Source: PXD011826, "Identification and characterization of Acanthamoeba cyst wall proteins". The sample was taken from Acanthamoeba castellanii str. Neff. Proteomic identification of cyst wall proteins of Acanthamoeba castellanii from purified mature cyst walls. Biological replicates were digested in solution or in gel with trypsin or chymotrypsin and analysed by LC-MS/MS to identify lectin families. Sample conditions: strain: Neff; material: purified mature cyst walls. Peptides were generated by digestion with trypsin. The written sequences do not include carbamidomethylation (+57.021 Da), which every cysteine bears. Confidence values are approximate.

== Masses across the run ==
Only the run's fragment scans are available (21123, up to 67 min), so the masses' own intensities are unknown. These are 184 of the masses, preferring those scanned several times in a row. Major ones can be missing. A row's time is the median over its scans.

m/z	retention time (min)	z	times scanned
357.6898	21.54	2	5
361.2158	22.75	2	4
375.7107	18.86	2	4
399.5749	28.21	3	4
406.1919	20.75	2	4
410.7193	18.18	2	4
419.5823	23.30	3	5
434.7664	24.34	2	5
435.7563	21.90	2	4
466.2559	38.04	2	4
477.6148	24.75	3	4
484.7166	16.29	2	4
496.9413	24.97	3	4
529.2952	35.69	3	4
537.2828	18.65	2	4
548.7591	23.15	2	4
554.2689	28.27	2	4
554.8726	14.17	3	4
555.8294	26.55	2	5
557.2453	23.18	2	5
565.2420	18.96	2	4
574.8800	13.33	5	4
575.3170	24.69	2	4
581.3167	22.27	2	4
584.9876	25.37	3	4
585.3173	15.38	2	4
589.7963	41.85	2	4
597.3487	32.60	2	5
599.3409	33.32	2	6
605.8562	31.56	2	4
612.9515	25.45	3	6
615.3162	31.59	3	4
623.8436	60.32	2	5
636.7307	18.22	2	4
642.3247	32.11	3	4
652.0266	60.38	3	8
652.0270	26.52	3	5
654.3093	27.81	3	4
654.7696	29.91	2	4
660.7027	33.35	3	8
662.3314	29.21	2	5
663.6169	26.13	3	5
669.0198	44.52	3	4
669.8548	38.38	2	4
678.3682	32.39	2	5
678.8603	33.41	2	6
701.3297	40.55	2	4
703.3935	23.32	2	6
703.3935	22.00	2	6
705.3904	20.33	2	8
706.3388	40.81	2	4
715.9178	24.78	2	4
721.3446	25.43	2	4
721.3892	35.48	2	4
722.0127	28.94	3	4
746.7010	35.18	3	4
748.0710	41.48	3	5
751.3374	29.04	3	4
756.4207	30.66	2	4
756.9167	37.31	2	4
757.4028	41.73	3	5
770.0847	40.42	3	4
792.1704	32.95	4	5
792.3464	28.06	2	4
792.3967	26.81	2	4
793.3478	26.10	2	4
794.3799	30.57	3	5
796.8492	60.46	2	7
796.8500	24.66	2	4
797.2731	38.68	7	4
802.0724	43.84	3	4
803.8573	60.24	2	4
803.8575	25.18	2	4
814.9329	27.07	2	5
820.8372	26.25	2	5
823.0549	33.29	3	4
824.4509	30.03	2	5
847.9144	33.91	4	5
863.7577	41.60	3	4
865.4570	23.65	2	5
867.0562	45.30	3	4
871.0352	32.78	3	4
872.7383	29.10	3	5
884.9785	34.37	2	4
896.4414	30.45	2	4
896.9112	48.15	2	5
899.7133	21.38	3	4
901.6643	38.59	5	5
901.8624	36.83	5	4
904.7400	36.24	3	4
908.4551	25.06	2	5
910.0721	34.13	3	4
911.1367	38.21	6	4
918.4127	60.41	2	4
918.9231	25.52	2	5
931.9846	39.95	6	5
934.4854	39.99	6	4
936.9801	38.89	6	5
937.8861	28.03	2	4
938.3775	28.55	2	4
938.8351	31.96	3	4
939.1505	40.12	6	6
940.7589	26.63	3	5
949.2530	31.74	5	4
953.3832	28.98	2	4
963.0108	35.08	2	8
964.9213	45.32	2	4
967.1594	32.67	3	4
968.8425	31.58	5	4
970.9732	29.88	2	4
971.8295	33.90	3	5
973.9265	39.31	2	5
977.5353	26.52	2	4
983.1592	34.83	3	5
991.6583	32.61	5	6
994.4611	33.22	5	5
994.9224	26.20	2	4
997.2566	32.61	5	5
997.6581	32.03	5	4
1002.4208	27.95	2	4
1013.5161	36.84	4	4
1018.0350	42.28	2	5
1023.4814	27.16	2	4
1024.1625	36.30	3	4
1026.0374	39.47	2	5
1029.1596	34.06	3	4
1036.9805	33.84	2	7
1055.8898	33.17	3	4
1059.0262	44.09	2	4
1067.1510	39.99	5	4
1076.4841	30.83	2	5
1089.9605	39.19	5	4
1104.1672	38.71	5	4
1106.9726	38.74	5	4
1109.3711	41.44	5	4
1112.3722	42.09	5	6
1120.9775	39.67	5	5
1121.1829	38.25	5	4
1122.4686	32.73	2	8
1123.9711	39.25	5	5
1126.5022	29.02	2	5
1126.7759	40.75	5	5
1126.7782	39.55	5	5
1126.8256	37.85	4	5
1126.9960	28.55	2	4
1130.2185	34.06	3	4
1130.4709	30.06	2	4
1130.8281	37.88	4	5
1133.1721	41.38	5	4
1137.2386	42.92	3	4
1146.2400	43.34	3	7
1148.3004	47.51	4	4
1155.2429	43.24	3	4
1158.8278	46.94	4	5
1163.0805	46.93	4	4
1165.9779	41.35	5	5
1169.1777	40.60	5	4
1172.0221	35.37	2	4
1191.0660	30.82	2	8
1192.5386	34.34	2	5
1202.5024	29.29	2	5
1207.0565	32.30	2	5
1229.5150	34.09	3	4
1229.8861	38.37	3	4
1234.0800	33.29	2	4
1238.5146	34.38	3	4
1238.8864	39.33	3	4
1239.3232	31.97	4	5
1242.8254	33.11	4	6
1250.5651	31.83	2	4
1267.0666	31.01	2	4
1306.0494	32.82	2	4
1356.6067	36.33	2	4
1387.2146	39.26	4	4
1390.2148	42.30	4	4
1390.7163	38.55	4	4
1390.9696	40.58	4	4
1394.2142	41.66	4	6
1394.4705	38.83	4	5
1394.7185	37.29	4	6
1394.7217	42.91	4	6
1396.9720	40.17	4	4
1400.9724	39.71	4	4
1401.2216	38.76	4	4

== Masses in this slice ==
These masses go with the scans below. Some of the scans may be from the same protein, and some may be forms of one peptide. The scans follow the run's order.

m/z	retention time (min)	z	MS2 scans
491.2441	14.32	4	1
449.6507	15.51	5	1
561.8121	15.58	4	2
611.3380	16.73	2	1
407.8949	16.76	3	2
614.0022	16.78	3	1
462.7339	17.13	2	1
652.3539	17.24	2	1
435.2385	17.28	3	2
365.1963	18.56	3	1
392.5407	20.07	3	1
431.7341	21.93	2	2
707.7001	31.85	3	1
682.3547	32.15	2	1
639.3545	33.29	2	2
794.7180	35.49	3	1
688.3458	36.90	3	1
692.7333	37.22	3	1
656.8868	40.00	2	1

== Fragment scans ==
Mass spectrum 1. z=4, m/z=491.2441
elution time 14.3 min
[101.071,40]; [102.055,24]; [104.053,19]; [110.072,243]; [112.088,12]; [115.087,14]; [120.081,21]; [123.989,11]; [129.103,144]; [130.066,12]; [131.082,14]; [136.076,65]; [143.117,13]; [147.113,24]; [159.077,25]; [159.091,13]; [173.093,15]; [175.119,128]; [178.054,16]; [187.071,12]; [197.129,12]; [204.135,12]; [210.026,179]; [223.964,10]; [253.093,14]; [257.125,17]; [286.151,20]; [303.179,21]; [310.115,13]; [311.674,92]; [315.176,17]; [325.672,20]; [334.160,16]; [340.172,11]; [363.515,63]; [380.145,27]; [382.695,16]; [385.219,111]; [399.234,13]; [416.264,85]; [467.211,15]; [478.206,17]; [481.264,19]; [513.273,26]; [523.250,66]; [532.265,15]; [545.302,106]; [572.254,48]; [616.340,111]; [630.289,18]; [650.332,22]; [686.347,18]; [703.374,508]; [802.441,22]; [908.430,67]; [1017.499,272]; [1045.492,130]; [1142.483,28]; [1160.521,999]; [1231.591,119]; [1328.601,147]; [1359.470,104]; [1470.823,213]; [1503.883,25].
Marked peaks:
mz,ion
175.12,y1 +R
303.18,y2 +Q
416.26,y3 +I
545.30,y4 +E
616.34,y5 +A
703.37,y6 +S
802.44,y7 +V
385.22,b3 +LRD
513.27,b4 +Q
650.33,b5 +H
325.67,b5^2
382.70,b6^2 +N
908.43,b8 +SG
1045.49,b9 +H
523.25,b9^2
1160.52,b10 +D
630.29,b11^2 +V
286.15,y2-NH3
399.23,y3-NH3
686.35,y6-NH3
572.25,b10-NH3^2
1328.60,b12-H2O
1017.50,a9
131.08,internal-SA-CO
159.08,internal-SA
253.09,internal-HD
310.12,internal-GHD
101.07,imm Q
102.06,imm E
110.07,imm H
112.09,imm R-NH3
Potential peptides: {"LRDQHNSGHDVSAEIQR": 0.99}
From: Uncharacterized protein (ACA1_369340, L8GZ34)

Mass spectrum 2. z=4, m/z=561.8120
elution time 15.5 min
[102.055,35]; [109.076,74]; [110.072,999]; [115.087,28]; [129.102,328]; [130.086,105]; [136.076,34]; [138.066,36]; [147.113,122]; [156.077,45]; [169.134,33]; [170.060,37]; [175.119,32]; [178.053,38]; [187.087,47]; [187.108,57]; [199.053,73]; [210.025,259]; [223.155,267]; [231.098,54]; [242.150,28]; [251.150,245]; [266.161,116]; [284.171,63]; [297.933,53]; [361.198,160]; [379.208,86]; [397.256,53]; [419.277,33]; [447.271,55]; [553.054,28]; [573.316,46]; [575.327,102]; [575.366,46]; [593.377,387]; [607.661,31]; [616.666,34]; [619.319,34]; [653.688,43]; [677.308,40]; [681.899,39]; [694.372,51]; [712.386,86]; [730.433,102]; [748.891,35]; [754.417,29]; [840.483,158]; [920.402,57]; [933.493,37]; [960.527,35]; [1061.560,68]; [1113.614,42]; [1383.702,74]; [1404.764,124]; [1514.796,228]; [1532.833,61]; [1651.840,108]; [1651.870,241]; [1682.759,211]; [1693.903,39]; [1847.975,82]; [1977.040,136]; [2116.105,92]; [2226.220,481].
Marked peaks:
mz,ion
147.11,y1 +K
284.17,y2 +H
397.26,y3 +L
593.38,y5 +PV
730.43,y6 +H
960.53,y8 +TE
1061.56,y9 +T
1404.76,y12 +TEI
1532.83,y13 +K
251.15,b2 +HI
379.21,b3 +Q
575.33,b5 +PV
712.39,b6 +H
840.48,b7 +K
1514.80,b13
1651.87,b14 +H
1847.98,b16 +PV
616.67,b16^3
129.10,y1-H2O
130.09,y1-NH3
266.16,y2-H2O
1977.04,y17-NH3
361.20,b3-H2O
694.37,b6-H2O
748.89,b13-H2O^2
223.16,a2
231.10,internal-TE
242.15,internal-IQ
447.27,internal-HPVL
102.06,imm E
110.07,imm H
Potential peptides: {"HIQPVHKTEITTEHPVLHK": 0.99}
From: Uncharacterized protein (ACA1_369910, L8H0F6)

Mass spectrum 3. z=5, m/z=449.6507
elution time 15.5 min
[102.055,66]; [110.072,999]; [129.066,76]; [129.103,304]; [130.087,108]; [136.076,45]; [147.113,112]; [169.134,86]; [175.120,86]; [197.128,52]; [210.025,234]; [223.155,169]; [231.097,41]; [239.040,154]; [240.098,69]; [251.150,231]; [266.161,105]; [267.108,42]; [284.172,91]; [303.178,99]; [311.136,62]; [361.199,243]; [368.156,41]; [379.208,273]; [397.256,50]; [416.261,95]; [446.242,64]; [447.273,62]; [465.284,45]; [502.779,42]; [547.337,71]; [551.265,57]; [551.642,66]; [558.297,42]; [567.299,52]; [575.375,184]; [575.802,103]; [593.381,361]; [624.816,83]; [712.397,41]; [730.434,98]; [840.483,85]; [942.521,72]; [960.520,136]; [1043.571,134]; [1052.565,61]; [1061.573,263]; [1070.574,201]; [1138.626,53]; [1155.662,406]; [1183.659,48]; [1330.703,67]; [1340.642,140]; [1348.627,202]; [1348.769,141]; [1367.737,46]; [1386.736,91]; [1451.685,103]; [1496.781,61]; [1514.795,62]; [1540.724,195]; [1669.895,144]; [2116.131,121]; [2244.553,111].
The same neutral mass as scan 2, at another charge and at about the same time. Recurring here: that scan's b13, y1, y2, y3, y5, y6, y8 and y9.
Marked peaks:
mz,ion
147.11,y1 +K
284.17,y2 +H
397.26,y3 +L
593.38,y5 +PV
730.43,y6 +H
960.52,y8 +TE
1061.57,y9 +T
1669.90,y14
251.15,b2 +HI
379.21,b3 +Q
840.48,b7
1070.57,b9 +TE
1183.66,b10 +I
1514.80,b13 +TTE
129.10,y1-H2O
130.09,y1-NH3
266.16,y2-H2O
942.52,y8-H2O
1043.57,y9-H2O
1386.74,y12-H2O
361.20,b3-H2O
1052.57,b9-H2O
1367.74,b12-H2O
1496.78,b13-H2O
223.16,a2
1155.66,a10
446.24,precursor-NH3^5
169.13,internal-PV-CO
197.13,internal-PV
231.10,internal-TE
267.11,internal-EH
368.16,internal-TEH
447.27,internal-HPVL
102.06,imm E
110.07,imm H
Potential peptides: {"HIQPVHKTEITTEHPVLHK": 0.99}
From: Uncharacterized protein (ACA1_369910, L8H0F6)

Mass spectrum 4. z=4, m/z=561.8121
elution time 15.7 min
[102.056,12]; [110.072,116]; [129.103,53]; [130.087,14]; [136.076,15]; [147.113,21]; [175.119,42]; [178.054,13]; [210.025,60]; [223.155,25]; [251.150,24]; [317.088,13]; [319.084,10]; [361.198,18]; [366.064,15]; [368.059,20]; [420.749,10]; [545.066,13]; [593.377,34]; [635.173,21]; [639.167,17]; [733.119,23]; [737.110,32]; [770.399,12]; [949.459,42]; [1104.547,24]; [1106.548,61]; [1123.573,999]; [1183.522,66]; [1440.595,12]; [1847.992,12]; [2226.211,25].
Same precursor as scan 2 and at about the same time. Shared peaks include that scan's b2, b16, y1 and y5.
Marked peaks:
mz,ion
147.11,y1 +K
593.38,y5
251.15,b2 +HI
420.75,b7^2
1847.99,b16
129.10,y1-H2O
130.09,y1-NH3
361.20,b3-H2O
223.16,a2
102.06,imm E
110.07,imm H
Potential peptides: {"HIQPVHKTEITTEHPVLHK": 0.90}
From: Uncharacterized protein (ACA1_369910, L8H0F6)

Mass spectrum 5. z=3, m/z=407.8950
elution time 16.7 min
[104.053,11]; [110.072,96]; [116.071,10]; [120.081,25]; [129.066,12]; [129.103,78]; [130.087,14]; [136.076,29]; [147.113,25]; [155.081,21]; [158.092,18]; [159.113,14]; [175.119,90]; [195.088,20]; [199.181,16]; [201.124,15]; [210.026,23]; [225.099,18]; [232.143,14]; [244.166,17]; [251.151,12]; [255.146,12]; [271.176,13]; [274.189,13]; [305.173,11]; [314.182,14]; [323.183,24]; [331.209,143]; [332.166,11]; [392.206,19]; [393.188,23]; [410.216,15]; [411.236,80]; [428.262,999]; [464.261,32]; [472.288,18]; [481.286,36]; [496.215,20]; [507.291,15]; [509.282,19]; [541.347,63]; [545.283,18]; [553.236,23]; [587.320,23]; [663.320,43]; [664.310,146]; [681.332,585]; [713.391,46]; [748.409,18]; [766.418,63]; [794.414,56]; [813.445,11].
Marked peaks:
mz,ion
175.12,y1 +R
274.19,y2 +V
331.21,y3 +G
428.26,y4 +P
541.35,y5 +I
271.18,y5^2
713.39,y7 +GD
323.18,b3 +KGH
410.22,b4 +S
509.28,b5 +V
255.15,b5^2
681.33,b7 +GD
794.41,b8 +I
158.09,y1-NH3
314.18,y3-NH3
411.24,y4-NH3
305.17,b3-H2O
392.21,b4-H2O
393.19,b4-NH3
663.32,b7-H2O
664.31,b7-NH3
332.17,b7-H2O^2
481.29,a5
766.42,a8
155.08,internal-PG
195.09,internal-GH
225.10,internal-HS
110.07,imm H
Potential peptides: {"KGHSVGDIPGVR": 0.99}
From: Ribosomal protein S23 (S12), putative (ACA1_232480, L8H109)

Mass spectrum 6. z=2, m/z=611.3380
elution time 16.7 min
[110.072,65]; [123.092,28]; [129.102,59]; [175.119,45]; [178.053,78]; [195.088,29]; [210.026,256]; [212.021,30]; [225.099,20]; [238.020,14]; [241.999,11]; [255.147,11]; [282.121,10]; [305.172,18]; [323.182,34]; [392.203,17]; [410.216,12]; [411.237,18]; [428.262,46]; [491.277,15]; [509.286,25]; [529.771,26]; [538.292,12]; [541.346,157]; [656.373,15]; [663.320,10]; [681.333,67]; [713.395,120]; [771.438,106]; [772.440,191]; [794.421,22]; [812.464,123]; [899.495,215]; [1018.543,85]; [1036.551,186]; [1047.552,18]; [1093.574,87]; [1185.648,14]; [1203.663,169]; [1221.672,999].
The same neutral mass as scan 5, at another charge and at about the same time. Recurring here: scan 5's b4, b5, b7, b8, y1, y4, y5 and y7.
Marked peaks:
mz,ion
175.12,y1 +R
428.26,y4 +PGV
541.35,y5 +I
656.37,y6 +D
713.40,y7 +G
812.46,y8 +V
899.50,y9 +S
1036.55,y10 +H
1093.57,y11 +G
323.18,b3 +KGH
410.22,b4 +S
509.29,b5 +V
681.33,b7 +GD
794.42,b8 +I
1047.55,b11 +PGV
411.24,y4-NH3
1018.54,y10-H2O
538.29,y11-H2O^2
305.17,b3-H2O
392.20,b4-H2O
491.28,b5-H2O
663.32,b7-H2O
1221.67,precursor
195.09,internal-GH
225.10,internal-HS
282.12,internal-GHS
110.07,imm H
Potential peptides: {"KGHSVGDIPGVR": 0.99}
From: Ribosomal protein S23 (S12), putative (ACA1_232480, L8H109)

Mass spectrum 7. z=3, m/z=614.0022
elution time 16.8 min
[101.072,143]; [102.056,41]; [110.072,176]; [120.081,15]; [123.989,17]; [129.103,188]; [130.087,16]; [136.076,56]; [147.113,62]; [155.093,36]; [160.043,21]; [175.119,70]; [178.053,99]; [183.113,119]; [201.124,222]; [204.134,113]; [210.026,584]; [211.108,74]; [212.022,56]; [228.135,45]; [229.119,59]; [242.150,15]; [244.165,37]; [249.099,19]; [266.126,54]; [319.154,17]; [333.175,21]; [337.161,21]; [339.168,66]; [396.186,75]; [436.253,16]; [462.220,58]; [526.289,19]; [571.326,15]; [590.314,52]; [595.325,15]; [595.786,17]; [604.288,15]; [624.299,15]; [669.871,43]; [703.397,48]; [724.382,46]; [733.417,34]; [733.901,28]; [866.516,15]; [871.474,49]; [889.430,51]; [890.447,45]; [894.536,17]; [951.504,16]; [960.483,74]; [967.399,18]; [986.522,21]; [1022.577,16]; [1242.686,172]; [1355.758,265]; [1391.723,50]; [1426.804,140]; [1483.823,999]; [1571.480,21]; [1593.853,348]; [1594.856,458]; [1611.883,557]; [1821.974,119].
Marked peaks:
mz,ion
147.11,y1 +K
204.13,y2 +G
333.18,y3 +E
462.22,y4 +E
590.31,y5 +K
703.40,y6 +L
871.47,y8 +PA
436.25,y8^2
571.33,y10^2 +RN
1242.69,y11 +T
1355.76,y12 +I
1426.80,y13 +A
1483.82,y14 +G
1611.88,y15 +Q
229.12,b2 +EV
129.10,y1-H2O
130.09,y1-NH3
669.87,y12-NH3^2
733.42,y14-H2O^2
733.90,y14-NH3^2
1593.85,y15-H2O
1594.86,y15-NH3
211.11,b2-H2O
339.17,b3-H2O
396.19,b4-H2O
951.50,b9-H2O
102.06,a1
201.12,a2
228.14,internal-VQ
242.15,internal-GAI
101.07,imm Q
Potential peptides: {"EVQGAITRNPALKEEGK": 0.99}
From: Uncharacterized protein (ACA1_369910, L8H0F6)

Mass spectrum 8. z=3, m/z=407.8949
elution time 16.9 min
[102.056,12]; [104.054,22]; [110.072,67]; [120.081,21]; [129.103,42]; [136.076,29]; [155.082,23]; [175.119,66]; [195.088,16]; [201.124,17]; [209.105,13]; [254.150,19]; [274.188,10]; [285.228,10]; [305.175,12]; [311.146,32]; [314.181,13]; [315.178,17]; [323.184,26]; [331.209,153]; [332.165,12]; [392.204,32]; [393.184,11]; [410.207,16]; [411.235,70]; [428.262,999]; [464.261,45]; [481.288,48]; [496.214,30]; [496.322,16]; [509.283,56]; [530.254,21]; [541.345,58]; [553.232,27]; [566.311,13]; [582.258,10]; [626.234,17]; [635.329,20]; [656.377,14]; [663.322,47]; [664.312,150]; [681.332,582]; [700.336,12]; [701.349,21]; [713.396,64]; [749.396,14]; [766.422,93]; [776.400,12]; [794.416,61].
The same precursor as scan 5 and at about the same time. Shared peaks include scan 5's b7, b8, y1, y2, y3, y4, y5 and y7.
Marked peaks:
mz,ion
175.12,y1 +R
274.19,y2 +V
331.21,y3 +G
428.26,y4 +P
541.35,y5 +I
656.38,y6 +D
713.40,y7 +G
323.18,b3 +KGH
509.28,b5 +SV
566.31,b6 +G
681.33,b7 +D
794.42,b8 +I
314.18,y3-NH3
411.24,y4-NH3
305.18,b3-H2O
392.20,b4-H2O
663.32,b7-H2O
664.31,b7-NH3
332.17,b7-H2O^2
776.40,b8-H2O
481.29,a5
766.42,a8
155.08,internal-PG
195.09,internal-GH
254.15,internal-PGV
110.07,imm H
Potential peptides: {"KGHSVGDIPGVR": 0.99}
From: Ribosomal protein S23 (S12), putative (ACA1_232480, L8H109)

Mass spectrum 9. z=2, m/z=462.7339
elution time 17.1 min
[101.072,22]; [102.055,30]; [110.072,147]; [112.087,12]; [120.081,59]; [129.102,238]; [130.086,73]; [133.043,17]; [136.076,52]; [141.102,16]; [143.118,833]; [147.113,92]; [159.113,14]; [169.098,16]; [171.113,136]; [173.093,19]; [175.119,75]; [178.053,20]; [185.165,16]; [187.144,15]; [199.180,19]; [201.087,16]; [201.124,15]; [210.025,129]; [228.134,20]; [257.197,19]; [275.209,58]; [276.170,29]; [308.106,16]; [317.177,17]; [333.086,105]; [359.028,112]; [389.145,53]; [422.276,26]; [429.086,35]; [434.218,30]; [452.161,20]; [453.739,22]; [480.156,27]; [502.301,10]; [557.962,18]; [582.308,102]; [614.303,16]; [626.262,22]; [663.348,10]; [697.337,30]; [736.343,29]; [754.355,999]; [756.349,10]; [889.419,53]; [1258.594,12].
Marked peaks:
mz,ion
147.11,y1 +K
275.21,y2 +K
422.28,y3 +F
582.31,y4 +C
697.34,y5 +D
754.36,y6 +G
171.11,b2 +GI
228.13,b3 +G
129.10,y1-H2O
130.09,y1-NH3
257.20,y2-H2O
736.34,y6-H2O
143.12,a2
276.17,internal-FK
308.11,internal-CF
333.09,internal-GDC
480.16,internal-GDCF
120.08,imm F
133.04,imm C(cam)
Potential peptides: {"GIGDCFKK": 0.99}
From: ADP/ATP translocase (ACA1_128450, L8GUU6)

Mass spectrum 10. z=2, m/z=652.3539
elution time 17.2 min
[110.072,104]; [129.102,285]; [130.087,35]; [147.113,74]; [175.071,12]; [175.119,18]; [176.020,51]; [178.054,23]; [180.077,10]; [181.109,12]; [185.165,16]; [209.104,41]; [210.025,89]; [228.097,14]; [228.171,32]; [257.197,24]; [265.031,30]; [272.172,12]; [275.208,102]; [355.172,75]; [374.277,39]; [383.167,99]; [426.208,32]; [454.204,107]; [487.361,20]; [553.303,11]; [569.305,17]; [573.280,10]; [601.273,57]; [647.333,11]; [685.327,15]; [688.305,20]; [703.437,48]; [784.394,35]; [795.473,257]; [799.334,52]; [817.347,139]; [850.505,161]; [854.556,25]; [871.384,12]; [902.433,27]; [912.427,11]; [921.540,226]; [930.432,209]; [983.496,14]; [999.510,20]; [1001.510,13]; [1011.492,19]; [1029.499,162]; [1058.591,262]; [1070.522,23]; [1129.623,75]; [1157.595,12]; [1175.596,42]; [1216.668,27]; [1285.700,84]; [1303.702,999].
Marked peaks:
mz,ion
147.11,y1 +K
275.21,y2 +K
374.28,y3 +V
487.36,y4 +I
703.44,y6 +SE
850.51,y7 +F
921.54,y8 +A
1058.59,y9 +H
1216.67,y11 +SA
175.07,b2 +SS
383.17,b4 +AH
454.20,b5 +A
601.27,b6 +F
688.31,b7 +S
817.35,b8 +E
930.43,b9 +I
1029.50,b10 +V
1157.60,b11 +K
129.10,y1-H2O
130.09,y1-NH3
257.20,y2-H2O
228.10,b3-H2O
799.33,b8-H2O
912.43,b9-H2O
1011.49,b10-H2O
355.17,a4
426.21,a5
573.28,a6
902.43,a9
1001.51,a10
1303.70,precursor
181.11,internal-AH-CO
209.10,internal-AH
228.17,internal-VK
110.07,imm H
Potential peptides: {"SSAHAFSEIVKK": 0.99}
From: ADP/ATP translocase (ACA1_128450, L8GUU6)

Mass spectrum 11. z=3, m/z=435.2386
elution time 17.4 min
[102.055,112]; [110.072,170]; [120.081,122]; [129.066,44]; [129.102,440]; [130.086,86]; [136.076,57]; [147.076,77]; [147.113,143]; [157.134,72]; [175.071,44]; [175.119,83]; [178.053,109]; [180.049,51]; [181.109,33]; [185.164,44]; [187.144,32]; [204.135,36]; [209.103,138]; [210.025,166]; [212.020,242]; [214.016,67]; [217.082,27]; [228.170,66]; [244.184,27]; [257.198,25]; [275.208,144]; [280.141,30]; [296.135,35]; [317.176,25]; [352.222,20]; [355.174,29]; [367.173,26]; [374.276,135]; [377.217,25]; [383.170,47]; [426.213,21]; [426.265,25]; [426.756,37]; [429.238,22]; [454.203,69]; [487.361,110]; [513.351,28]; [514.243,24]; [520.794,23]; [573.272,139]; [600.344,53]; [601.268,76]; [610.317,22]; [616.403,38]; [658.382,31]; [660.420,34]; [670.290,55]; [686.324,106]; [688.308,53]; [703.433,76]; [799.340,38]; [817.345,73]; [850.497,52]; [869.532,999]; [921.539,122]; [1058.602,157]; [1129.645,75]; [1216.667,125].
Same neutral mass as scan 10, at another charge and at about the same time. Recurring here: that scan's y2, y3, y4, y6, y7, y8, y9 and y11.
Marked peaks:
mz,ion
147.11,y1 +K
275.21,y2 +K
374.28,y3 +V
487.36,y4 +I
244.18,y4^2
616.40,y5 +E
703.43,y6 +S
352.22,y6^2
850.50,y7 +F
921.54,y8 +A
1058.60,y9 +H
1129.65,y10 +A
377.22,y10^3
1216.67,y11 +S
175.07,b2 +SS
383.17,b4 +AH
454.20,b5 +A
601.27,b6 +F
688.31,b7 +S
817.35,b8 +E
129.10,y1-H2O
130.09,y1-NH3
257.20,y2-H2O
520.79,y9-H2O^2
670.29,b7-H2O
799.34,b8-H2O
147.08,a2
355.17,a4
426.21,a5
429.24,precursor-H2O^3
280.14,internal-AHA
296.14,internal-SAH
367.17,internal-SAHA
102.06,imm E
110.07,imm H
120.08,imm F
Potential peptides: {"SSAHAFSEIVKK": 0.99}
From: ADP/ATP translocase (ACA1_128450, L8GUU6)

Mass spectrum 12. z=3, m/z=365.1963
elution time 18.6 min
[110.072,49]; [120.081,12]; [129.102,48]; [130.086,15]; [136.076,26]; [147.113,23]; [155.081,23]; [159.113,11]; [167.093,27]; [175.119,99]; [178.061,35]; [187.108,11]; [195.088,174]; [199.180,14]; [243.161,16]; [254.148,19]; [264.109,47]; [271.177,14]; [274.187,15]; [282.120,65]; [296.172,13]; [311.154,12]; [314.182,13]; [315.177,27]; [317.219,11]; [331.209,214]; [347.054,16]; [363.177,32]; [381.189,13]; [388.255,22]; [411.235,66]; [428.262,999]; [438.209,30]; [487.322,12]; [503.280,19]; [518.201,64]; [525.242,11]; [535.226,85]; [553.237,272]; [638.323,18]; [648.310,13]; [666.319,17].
Against scan 6, this peptide measures about 128.09 Da lighter. Shared peaks include that scan's y1 and y4. Shifted by that mass: that scan's b3 to 195.09 (b2 here), b4 to 282.12 (b3 here), b5 to 381.19 (b4 here), b7 to 553.24 (b6 here), b8 to 666.32 (b7 here).
Marked peaks:
mz,ion
175.12,y1 +R
274.19,y2 +V
331.21,y3 +G
428.26,y4 +P
271.18,y5^2 +I
195.09,b2 +GH
282.12,b3 +S
381.19,b4 +V
438.21,b5 +G
553.24,b6 +D
666.32,b7 +I
314.18,y3-NH3
411.24,y4-NH3
264.11,b3-H2O
363.18,b4-H2O
535.23,b6-H2O
648.31,b7-H2O
167.09,a2
525.24,a6
638.32,a7
155.08,internal-PG
159.11,internal-SV-CO
187.11,internal-SV
254.15,internal-PGV
110.07,imm H
Potential peptides: {"GHSVGDIPGVR": 0.99}
From: Ribosomal protein S23 (S12), putative (ACA1_232480, L8H109)

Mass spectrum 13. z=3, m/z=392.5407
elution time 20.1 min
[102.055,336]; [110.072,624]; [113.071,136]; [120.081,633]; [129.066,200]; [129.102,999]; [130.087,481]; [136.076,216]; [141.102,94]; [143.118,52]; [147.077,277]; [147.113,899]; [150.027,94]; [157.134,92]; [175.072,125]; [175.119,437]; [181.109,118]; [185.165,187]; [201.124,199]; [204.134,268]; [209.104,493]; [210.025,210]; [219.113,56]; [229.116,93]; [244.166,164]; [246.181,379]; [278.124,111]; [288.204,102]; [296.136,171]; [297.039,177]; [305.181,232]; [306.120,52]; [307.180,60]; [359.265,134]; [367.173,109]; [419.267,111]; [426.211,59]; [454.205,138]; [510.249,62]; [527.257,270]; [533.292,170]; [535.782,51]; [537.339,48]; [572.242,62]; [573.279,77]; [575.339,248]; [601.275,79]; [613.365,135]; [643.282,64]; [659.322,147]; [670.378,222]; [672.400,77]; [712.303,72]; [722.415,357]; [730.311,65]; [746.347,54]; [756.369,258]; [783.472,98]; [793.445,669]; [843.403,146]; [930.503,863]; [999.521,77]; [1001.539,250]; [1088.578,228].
Compared with scan 10, the neutral mass is about 128.09 Da lighter. Recurring here: scan 10's b2, b5, b6 and y1. Shifted by that mass: that scan's y3 to 246.18 (y2 here), y4 to 359.27 (y3 here), y6 to 575.34 (y5 here), y7 to 722.42 (y6 here), y8 to 793.45 (y7 here).
Marked peaks:
mz,ion
147.11,y1 +K
246.18,y2 +V
359.27,y3 +I
575.34,y5 +SE
722.42,y6 +F
793.45,y7 +A
930.50,y8 +H
1001.54,y9 +A
1088.58,y10 +S
175.07,b2 +SS
454.21,b5 +AHA
601.28,b6 +F
129.10,y1-H2O
130.09,y1-NH3
535.78,y10-H2O^2
147.08,a2
573.28,a6
181.11,internal-AH-CO
209.10,internal-AH
219.11,internal-AF
278.12,internal-SAH-H2O
296.14,internal-SAH
367.17,internal-SAHA
102.06,imm E
110.07,imm H
120.08,imm F
Potential peptides: {"SSAHAFSEIVK": 0.99}
From: ADP/ATP translocase (ACA1_128450, L8GUU6)
Probably mixed in: GDRPTLDLTGK/3 at m/z 391.55, with y2 204.13, y3 305.18, b4 426.21, b5 527.26, y5 533.29

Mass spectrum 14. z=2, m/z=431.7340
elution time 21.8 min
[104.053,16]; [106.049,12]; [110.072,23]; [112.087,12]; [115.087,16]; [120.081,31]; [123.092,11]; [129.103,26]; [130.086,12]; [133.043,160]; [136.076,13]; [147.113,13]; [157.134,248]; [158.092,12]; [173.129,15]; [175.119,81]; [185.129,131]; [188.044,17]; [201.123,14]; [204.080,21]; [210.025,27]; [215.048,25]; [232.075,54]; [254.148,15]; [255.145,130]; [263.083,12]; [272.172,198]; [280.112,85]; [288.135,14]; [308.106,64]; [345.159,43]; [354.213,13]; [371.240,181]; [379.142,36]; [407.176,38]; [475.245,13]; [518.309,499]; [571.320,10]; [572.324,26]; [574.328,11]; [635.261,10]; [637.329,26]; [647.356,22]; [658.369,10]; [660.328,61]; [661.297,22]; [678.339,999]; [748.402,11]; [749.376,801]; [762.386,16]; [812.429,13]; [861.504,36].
Marked peaks:
mz,ion
175.12,y1 +R
272.17,y2 +P
371.24,y3 +V
518.31,y4 +F
678.34,y5 +C
749.38,y6 +A
185.13,b2 +IA
345.16,b3 +C
158.09,y1-NH3
255.15,y2-NH3
354.21,y3-NH3
157.13,a2
204.08,internal-AC-CO
232.08,internal-AC
280.11,internal-CF-CO
308.11,internal-CF
379.14,internal-ACF
407.18,internal-CFV
112.09,imm R-NH3
120.08,imm F
133.04,imm C(cam)
Potential peptides: {"IACFVPR": 0.99}
From: Ribosomal protein S23 (S12), putative (ACA1_232480, L8H109)

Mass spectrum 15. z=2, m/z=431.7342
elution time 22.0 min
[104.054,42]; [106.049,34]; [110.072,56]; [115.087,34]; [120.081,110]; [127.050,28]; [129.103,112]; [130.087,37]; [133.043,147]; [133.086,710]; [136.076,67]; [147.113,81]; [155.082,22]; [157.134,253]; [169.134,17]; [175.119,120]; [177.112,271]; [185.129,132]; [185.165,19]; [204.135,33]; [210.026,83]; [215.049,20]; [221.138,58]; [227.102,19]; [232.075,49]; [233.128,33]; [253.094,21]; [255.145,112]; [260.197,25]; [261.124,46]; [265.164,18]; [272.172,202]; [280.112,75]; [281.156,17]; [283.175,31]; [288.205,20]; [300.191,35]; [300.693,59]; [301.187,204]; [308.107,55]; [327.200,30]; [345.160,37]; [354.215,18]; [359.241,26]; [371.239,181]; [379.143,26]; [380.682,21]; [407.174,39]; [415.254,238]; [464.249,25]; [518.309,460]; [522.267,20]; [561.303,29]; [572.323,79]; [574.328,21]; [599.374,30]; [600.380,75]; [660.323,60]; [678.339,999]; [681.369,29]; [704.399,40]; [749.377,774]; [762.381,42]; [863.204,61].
Same precursor as scan 14 and at about the same time. The peaks in common include that scan's b2, b3, y1, y2, y3, y4, y5 and y6.
Marked peaks:
mz,ion
175.12,y1 +R
272.17,y2 +P
371.24,y3 +V
518.31,y4 +F
678.34,y5 +C
749.38,y6 +A
185.13,b2 +IA
345.16,b3 +C
255.15,y2-NH3
354.22,y3-NH3
157.13,a2
232.08,internal-AC
280.11,internal-CF-CO
308.11,internal-CF
379.14,internal-ACF
407.17,internal-CFV
120.08,imm F
133.04,imm C(cam)
Potential peptides: {"IACFVPR": 0.99}
From: Ribosomal protein S23 (S12), putative (ACA1_232480, L8H109)

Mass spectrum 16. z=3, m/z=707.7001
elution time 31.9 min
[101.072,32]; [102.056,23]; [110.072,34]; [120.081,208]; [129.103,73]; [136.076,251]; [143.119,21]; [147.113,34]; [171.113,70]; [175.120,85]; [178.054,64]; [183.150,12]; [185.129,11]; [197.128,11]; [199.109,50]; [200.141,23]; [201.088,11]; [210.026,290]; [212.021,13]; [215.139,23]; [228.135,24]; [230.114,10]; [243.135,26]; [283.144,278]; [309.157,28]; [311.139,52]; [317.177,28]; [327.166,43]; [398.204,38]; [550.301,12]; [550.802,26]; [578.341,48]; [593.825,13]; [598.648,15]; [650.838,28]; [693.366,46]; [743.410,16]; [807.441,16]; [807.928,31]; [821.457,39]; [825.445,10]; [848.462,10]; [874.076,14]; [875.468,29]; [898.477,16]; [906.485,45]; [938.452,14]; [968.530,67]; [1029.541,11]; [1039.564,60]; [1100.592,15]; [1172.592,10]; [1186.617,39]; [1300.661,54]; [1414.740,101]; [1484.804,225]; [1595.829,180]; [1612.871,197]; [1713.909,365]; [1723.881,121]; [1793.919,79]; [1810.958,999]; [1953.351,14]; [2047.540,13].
Marked peaks:
mz,ion
175.12,y1 +R
578.34,y4 +QFK
693.37,y5 +D
821.46,y6 +K
968.53,y7 +F
1039.56,y8 +A
1186.62,y9 +F
593.83,y9^2
650.84,y10^2 +N
1484.80,y12 +AL
1612.87,y13 +Q
1713.91,y14 +T
1810.96,y15 +P
311.14,b2 +YF
1300.66,b11
1595.83,y13-NH3
848.46,y14-H2O^2
1793.92,y15-NH3
283.14,a2
171.11,internal-PT-CO
185.13,internal-AL
199.11,internal-PT
200.14,internal-LN-CO
228.14,internal-LN
230.11,internal-TQ
309.16,internal-PTQ-H2O
327.17,internal-PTQ
398.20,internal-PTQA
101.07,imm Q
120.08,imm F
136.08,imm Y
Potential peptides: {"YFPTQALNFAFKDQFKR": 0.99}
From: ADP/ATP translocase (ACA1_128450, L8GUU6)

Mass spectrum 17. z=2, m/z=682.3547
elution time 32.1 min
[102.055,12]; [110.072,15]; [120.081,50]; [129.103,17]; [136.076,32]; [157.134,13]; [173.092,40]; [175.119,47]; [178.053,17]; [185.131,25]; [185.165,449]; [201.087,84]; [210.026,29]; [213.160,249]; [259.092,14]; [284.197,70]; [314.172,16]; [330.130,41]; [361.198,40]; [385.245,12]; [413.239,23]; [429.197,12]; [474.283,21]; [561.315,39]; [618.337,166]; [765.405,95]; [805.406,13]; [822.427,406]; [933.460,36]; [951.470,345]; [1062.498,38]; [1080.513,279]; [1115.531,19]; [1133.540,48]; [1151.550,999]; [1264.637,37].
Marked peaks:
mz,ion
175.12,y1 +R
361.20,y2 +W
474.28,y3 +L
561.32,y4 +S
618.34,y5 +G
765.41,y6 +F
822.43,y7 +G
951.47,y8 +E
1080.51,y9 +E
1151.55,y10 +A
1264.64,y11 +I
213.16,b2 +VI
284.20,b3 +A
413.24,b4 +E
805.41,y7-NH3
933.46,y8-H2O
1062.50,y9-H2O
1133.54,y10-H2O
185.17,a2
385.25,a4
157.13,internal-IA-CO
173.09,internal-AE-CO
185.13,internal-IA
201.09,internal-AE
259.09,internal-EE
314.17,internal-IAE
330.13,internal-AEE
102.06,imm E
120.08,imm F
Potential peptides: {"VIAEEGFGSLWR": 0.99}
From: ADP/ATP translocase (ACA1_128450, L8GUU6)

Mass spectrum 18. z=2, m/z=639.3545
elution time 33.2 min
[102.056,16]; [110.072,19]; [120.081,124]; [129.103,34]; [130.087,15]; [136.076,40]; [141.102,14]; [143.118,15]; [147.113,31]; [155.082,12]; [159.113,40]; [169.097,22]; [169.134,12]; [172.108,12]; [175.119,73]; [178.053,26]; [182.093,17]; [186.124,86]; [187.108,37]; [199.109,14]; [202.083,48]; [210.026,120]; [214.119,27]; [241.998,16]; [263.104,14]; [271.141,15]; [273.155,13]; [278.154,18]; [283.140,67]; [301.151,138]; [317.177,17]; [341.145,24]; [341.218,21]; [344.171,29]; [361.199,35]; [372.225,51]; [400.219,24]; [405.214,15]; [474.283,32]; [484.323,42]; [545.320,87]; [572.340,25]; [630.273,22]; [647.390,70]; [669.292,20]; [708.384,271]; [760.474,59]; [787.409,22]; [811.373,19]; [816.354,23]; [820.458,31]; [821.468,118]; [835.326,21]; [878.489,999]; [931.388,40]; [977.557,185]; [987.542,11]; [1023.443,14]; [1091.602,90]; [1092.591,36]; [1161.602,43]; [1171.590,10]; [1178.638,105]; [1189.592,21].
Marked peaks:
mz,ion
175.12,y1 +R
361.20,y2 +W
474.28,y3 +L
545.32,y4 +A
708.38,y5 +Y
821.47,y6 +L
878.49,y7 +G
977.56,y8 +V
1091.60,y9 +N
1178.64,y10 +S
187.11,b2 +VS
301.15,b3 +N
400.22,b4 +V
344.17,y2-NH3
1161.60,y10-NH3
169.10,b2-H2O
283.14,b3-H2O
159.11,a2
273.16,a3
372.23,a4
186.12,internal-NV-CO
202.08,internal-SN
214.12,internal-NV
271.14,internal-NVG
405.21,internal-GLYA
136.08,imm Y
Potential peptides: {"VSNVGLYALWR": 0.99}
From: Ribosomal protein S23 (S12), putative (ACA1_232480, L8H109)

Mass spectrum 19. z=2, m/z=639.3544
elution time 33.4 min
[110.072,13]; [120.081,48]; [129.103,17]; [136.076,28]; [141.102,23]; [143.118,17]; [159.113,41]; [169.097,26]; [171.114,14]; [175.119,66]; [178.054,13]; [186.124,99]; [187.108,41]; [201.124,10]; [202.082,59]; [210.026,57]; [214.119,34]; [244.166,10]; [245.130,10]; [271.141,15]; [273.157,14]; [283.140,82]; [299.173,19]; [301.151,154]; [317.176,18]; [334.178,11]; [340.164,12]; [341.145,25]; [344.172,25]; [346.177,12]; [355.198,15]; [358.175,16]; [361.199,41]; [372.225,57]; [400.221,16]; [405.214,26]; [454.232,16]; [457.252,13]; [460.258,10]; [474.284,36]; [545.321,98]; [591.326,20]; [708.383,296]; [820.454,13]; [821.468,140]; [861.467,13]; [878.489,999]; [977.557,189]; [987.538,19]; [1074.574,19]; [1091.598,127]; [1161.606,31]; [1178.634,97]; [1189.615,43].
The same precursor as scan 18 and at about the same time. Shared peaks include scan 18's y3, y4, y5, y6, y7, y8, y9 and y10.
Marked peaks:
mz,ion
175.12,y1 +R
361.20,y2 +W
474.28,y3 +L
545.32,y4 +A
708.38,y5 +Y
821.47,y6 +L
878.49,y7 +G
977.56,y8 +V
1091.60,y9 +N
1178.63,y10 +S
187.11,b2 +VS
301.15,b3 +N
400.22,b4 +V
344.17,y2-NH3
457.25,y3-NH3
861.47,y7-NH3
1074.57,y9-NH3
1161.61,y10-NH3
169.10,b2-H2O
283.14,b3-H2O
159.11,a2
273.16,a3
372.23,a4
143.12,internal-GL-CO
171.11,internal-GL
186.12,internal-NV-CO
202.08,internal-SN
214.12,internal-NV
271.14,internal-NVG
334.18,internal-GLY
358.18,internal-SNVG
405.21,internal-GLYA
136.08,imm Y
Potential peptides: {"VSNVGLYALWR": 0.99}
From: Ribosomal protein S23 (S12), putative (ACA1_232480, L8H109)

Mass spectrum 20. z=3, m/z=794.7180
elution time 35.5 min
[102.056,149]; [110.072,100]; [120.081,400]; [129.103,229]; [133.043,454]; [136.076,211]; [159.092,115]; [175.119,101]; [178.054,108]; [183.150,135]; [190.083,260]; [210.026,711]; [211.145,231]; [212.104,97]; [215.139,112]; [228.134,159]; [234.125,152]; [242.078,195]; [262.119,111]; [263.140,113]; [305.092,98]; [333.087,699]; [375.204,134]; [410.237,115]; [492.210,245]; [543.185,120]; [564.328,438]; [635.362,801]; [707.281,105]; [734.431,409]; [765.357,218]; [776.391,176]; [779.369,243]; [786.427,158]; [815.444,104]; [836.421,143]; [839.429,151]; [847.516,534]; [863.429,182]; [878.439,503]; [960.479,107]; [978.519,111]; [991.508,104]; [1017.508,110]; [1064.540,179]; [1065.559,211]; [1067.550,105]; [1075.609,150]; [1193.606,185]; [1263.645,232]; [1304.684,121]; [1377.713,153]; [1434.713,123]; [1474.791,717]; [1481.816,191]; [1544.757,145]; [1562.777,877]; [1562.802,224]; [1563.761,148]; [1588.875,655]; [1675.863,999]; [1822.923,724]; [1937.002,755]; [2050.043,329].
Marked peaks:
mz,ion
564.33,y5
635.36,y6 +A
734.43,y7 +V
847.52,y8 +L
1075.61,y10 +EV
1304.68,y12 +ND
1562.78,y14 +EE
1675.86,y15 +I
1822.92,y16 +F
1937.00,y17 +N
2050.04,y18 +L
333.09,b3 +DGC
707.28,b6 +LNF
129.10,y1-H2O
1544.76,y14-H2O
960.48,y17-NH3^2
543.19,b5-NH3
305.09,a3
228.13,internal-LN
234.13,internal-NF-CO
262.12,internal-NF
375.20,internal-LNF
102.06,imm E
120.08,imm F
133.04,imm C(cam)
Potential peptides: {"DGCLNFIEENDEVLVAGFGRK": 0.99}
From: Ribosomal protein S23 (S12), putative (ACA1_232480, L8H109)

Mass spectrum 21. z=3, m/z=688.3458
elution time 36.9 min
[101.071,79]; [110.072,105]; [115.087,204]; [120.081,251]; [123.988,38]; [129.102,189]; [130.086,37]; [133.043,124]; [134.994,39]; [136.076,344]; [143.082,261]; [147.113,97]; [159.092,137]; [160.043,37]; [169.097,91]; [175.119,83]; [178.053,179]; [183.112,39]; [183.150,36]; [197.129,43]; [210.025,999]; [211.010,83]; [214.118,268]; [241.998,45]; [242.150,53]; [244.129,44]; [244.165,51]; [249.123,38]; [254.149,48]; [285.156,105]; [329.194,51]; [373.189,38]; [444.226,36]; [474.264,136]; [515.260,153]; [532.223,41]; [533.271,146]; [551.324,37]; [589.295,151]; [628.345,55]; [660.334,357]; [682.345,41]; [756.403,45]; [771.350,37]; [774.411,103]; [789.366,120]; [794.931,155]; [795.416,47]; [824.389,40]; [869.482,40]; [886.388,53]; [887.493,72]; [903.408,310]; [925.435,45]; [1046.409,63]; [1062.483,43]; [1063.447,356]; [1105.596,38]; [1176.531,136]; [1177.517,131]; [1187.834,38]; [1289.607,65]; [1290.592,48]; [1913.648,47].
Marked peaks:
mz,ion
147.11,y1 +K
474.26,y4 +NNV
589.30,y5 +D
660.33,y6 +A
789.37,y7 +E
903.41,y8 +N
1063.45,y9 +C
532.22,y9^2
1176.53,y10 +L
1289.61,y11 +L
143.08,b2 +AA
214.12,b3 +A
285.16,b4 +A
533.27,b6 +TF
774.41,b8 +IQ
887.49,b9 +L
129.10,y1-H2O
130.09,y1-NH3
771.35,y7-H2O
886.39,y8-NH3
1046.41,y9-NH3
515.26,b6-H2O
628.35,b7-H2O
756.40,b8-H2O
869.48,b9-H2O
115.09,a2
682.35,precursor-H2O^3
242.15,internal-IQ
244.13,internal-AAT
249.12,internal-TF
101.07,imm Q
120.08,imm F
133.04,imm C(cam)
Potential peptides: {"AAAATFIQLLCNEADNNVK": 0.99}
From: Coatomer subunit beta (ACA1_379260, L8GRY6)

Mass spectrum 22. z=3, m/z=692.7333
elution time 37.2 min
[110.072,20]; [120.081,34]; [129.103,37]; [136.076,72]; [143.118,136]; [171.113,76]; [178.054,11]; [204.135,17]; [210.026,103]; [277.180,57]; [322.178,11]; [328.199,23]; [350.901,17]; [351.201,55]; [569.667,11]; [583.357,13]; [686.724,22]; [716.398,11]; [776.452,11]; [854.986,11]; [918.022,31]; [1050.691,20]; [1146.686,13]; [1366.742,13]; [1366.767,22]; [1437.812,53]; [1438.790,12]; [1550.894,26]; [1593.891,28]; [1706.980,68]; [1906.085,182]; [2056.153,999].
Marked peaks:
mz,ion
204.14,y2 +GK
351.20,y3 +F
1146.69,y10
1366.77,y12 +GY
1437.81,y13 +A
1550.89,y14 +L
1706.98,y16 +GV
918.02,y18^2 +GA
1906.09,y19 +A
171.11,b2 +AV
129.10,y1-H2O
854.99,b18-NH3^2
143.12,a2
686.72,precursor-H2O^3
120.08,imm F
136.08,imm Y
Potential peptides: {"AVAGAGVLAGYDKLQVLVFGK": 0.90}
From: ADP/ATP translocase (ACA1_128450, L8GUU6)

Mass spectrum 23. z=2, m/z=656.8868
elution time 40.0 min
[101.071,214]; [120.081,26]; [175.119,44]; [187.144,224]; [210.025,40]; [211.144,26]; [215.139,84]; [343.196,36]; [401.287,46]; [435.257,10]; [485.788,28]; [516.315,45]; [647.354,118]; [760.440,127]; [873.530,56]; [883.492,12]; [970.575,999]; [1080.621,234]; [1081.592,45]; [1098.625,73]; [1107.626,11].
Marked peaks:
mz,ion
175.12,y1 +R
401.29,y3 +IL
516.32,y4 +D
647.35,y5 +M
760.44,y6 +L
873.53,y7 +L
970.58,y8 +P
485.79,y8^2
1098.63,y9 +Q
215.14,b2 +TL
343.20,b3 +Q
1080.62,y9-H2O
1081.59,y9-NH3
187.14,a2
211.14,internal-PL
101.07,imm Q
Potential peptides: {"TLQPLLMDILR": 0.99}
From: Coatomer subunit beta (ACA1_379260, L8GRY6)

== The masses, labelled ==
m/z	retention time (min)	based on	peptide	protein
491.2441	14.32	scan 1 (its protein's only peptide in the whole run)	LRDQHNSGHDVSAEIQR	Uncharacterized protein (L8GZ34) (rests on one peptide)
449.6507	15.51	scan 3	HIQPVHKTEITTEHPVLHK	Uncharacterized protein (L8H0F6)
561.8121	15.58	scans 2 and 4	HIQPVHKTEITTEHPVLHK	Uncharacterized protein (L8H0F6)
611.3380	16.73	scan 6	KGHSVGDIPGVR	Ribosomal protein S23 (S12), putative (L8H109)
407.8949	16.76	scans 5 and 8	KGHSVGDIPGVR	Ribosomal protein S23 (S12), putative (L8H109)
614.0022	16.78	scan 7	EVQGAITRNPALKEEGK	Uncharacterized protein (L8H0F6)
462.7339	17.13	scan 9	GIGDCFKK	ADP/ATP translocase (L8GUU6)
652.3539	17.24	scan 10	SSAHAFSEIVKK	ADP/ATP translocase (L8GUU6)
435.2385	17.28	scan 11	SSAHAFSEIVKK	ADP/ATP translocase (L8GUU6)
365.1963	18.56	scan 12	GHSVGDIPGVR	Ribosomal protein S23 (S12), putative (L8H109)
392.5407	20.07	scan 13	SSAHAFSEIVK	ADP/ATP translocase (L8GUU6)
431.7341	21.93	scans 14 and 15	IACFVPR	Ribosomal protein S23 (S12), putative (L8H109)
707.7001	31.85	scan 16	YFPTQALNFAFKDQFKR	ADP/ATP translocase (L8GUU6)
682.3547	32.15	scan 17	VIAEEGFGSLWR	ADP/ATP translocase (L8GUU6)
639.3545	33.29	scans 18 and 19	VSNVGLYALWR	Ribosomal protein S23 (S12), putative (L8H109)
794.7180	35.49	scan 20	DGCLNFIEENDEVLVAGFGRK	Ribosomal protein S23 (S12), putative (L8H109)
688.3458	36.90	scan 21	AAAATFIQLLCNEADNNVK	Coatomer subunit beta (L8GRY6)
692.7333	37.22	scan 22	AVAGAGVLAGYDKLQVLVFGK	ADP/ATP translocase (L8GUU6)
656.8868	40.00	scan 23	TLQPLLMDILR	Coatomer subunit beta (L8GRY6)

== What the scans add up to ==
- Scans 2, 3, 4 and 7: 2 peptides of Uncharacterized protein (ACA1_369910, L8H0F6). These scans cover residues 69-87 and 122-138 of its 152 residues.
- Scans 5, 6, 8, 12, 14, 15, 18, 19 and 20: 5 peptides of Ribosomal protein S23 (S12), putative (ACA1_232480, L8H109). These scans cover residues 79-117 and 123-133 of its 141 residues.
- Scans 9, 10, 11, 13, 16, 17 and 22: 6 peptides of ADP/ATP translocase (ACA1_128450, L8GUU6). These scans cover residues 59-78, 87-103, 258-269 and 286-306 of its 313 residues.
- Scans 21 and 23: 2 peptides of Coatomer subunit beta (ACA1_379260, L8GRY6). These scans cover residues 279-297 and 314-324 of its 1000 residues.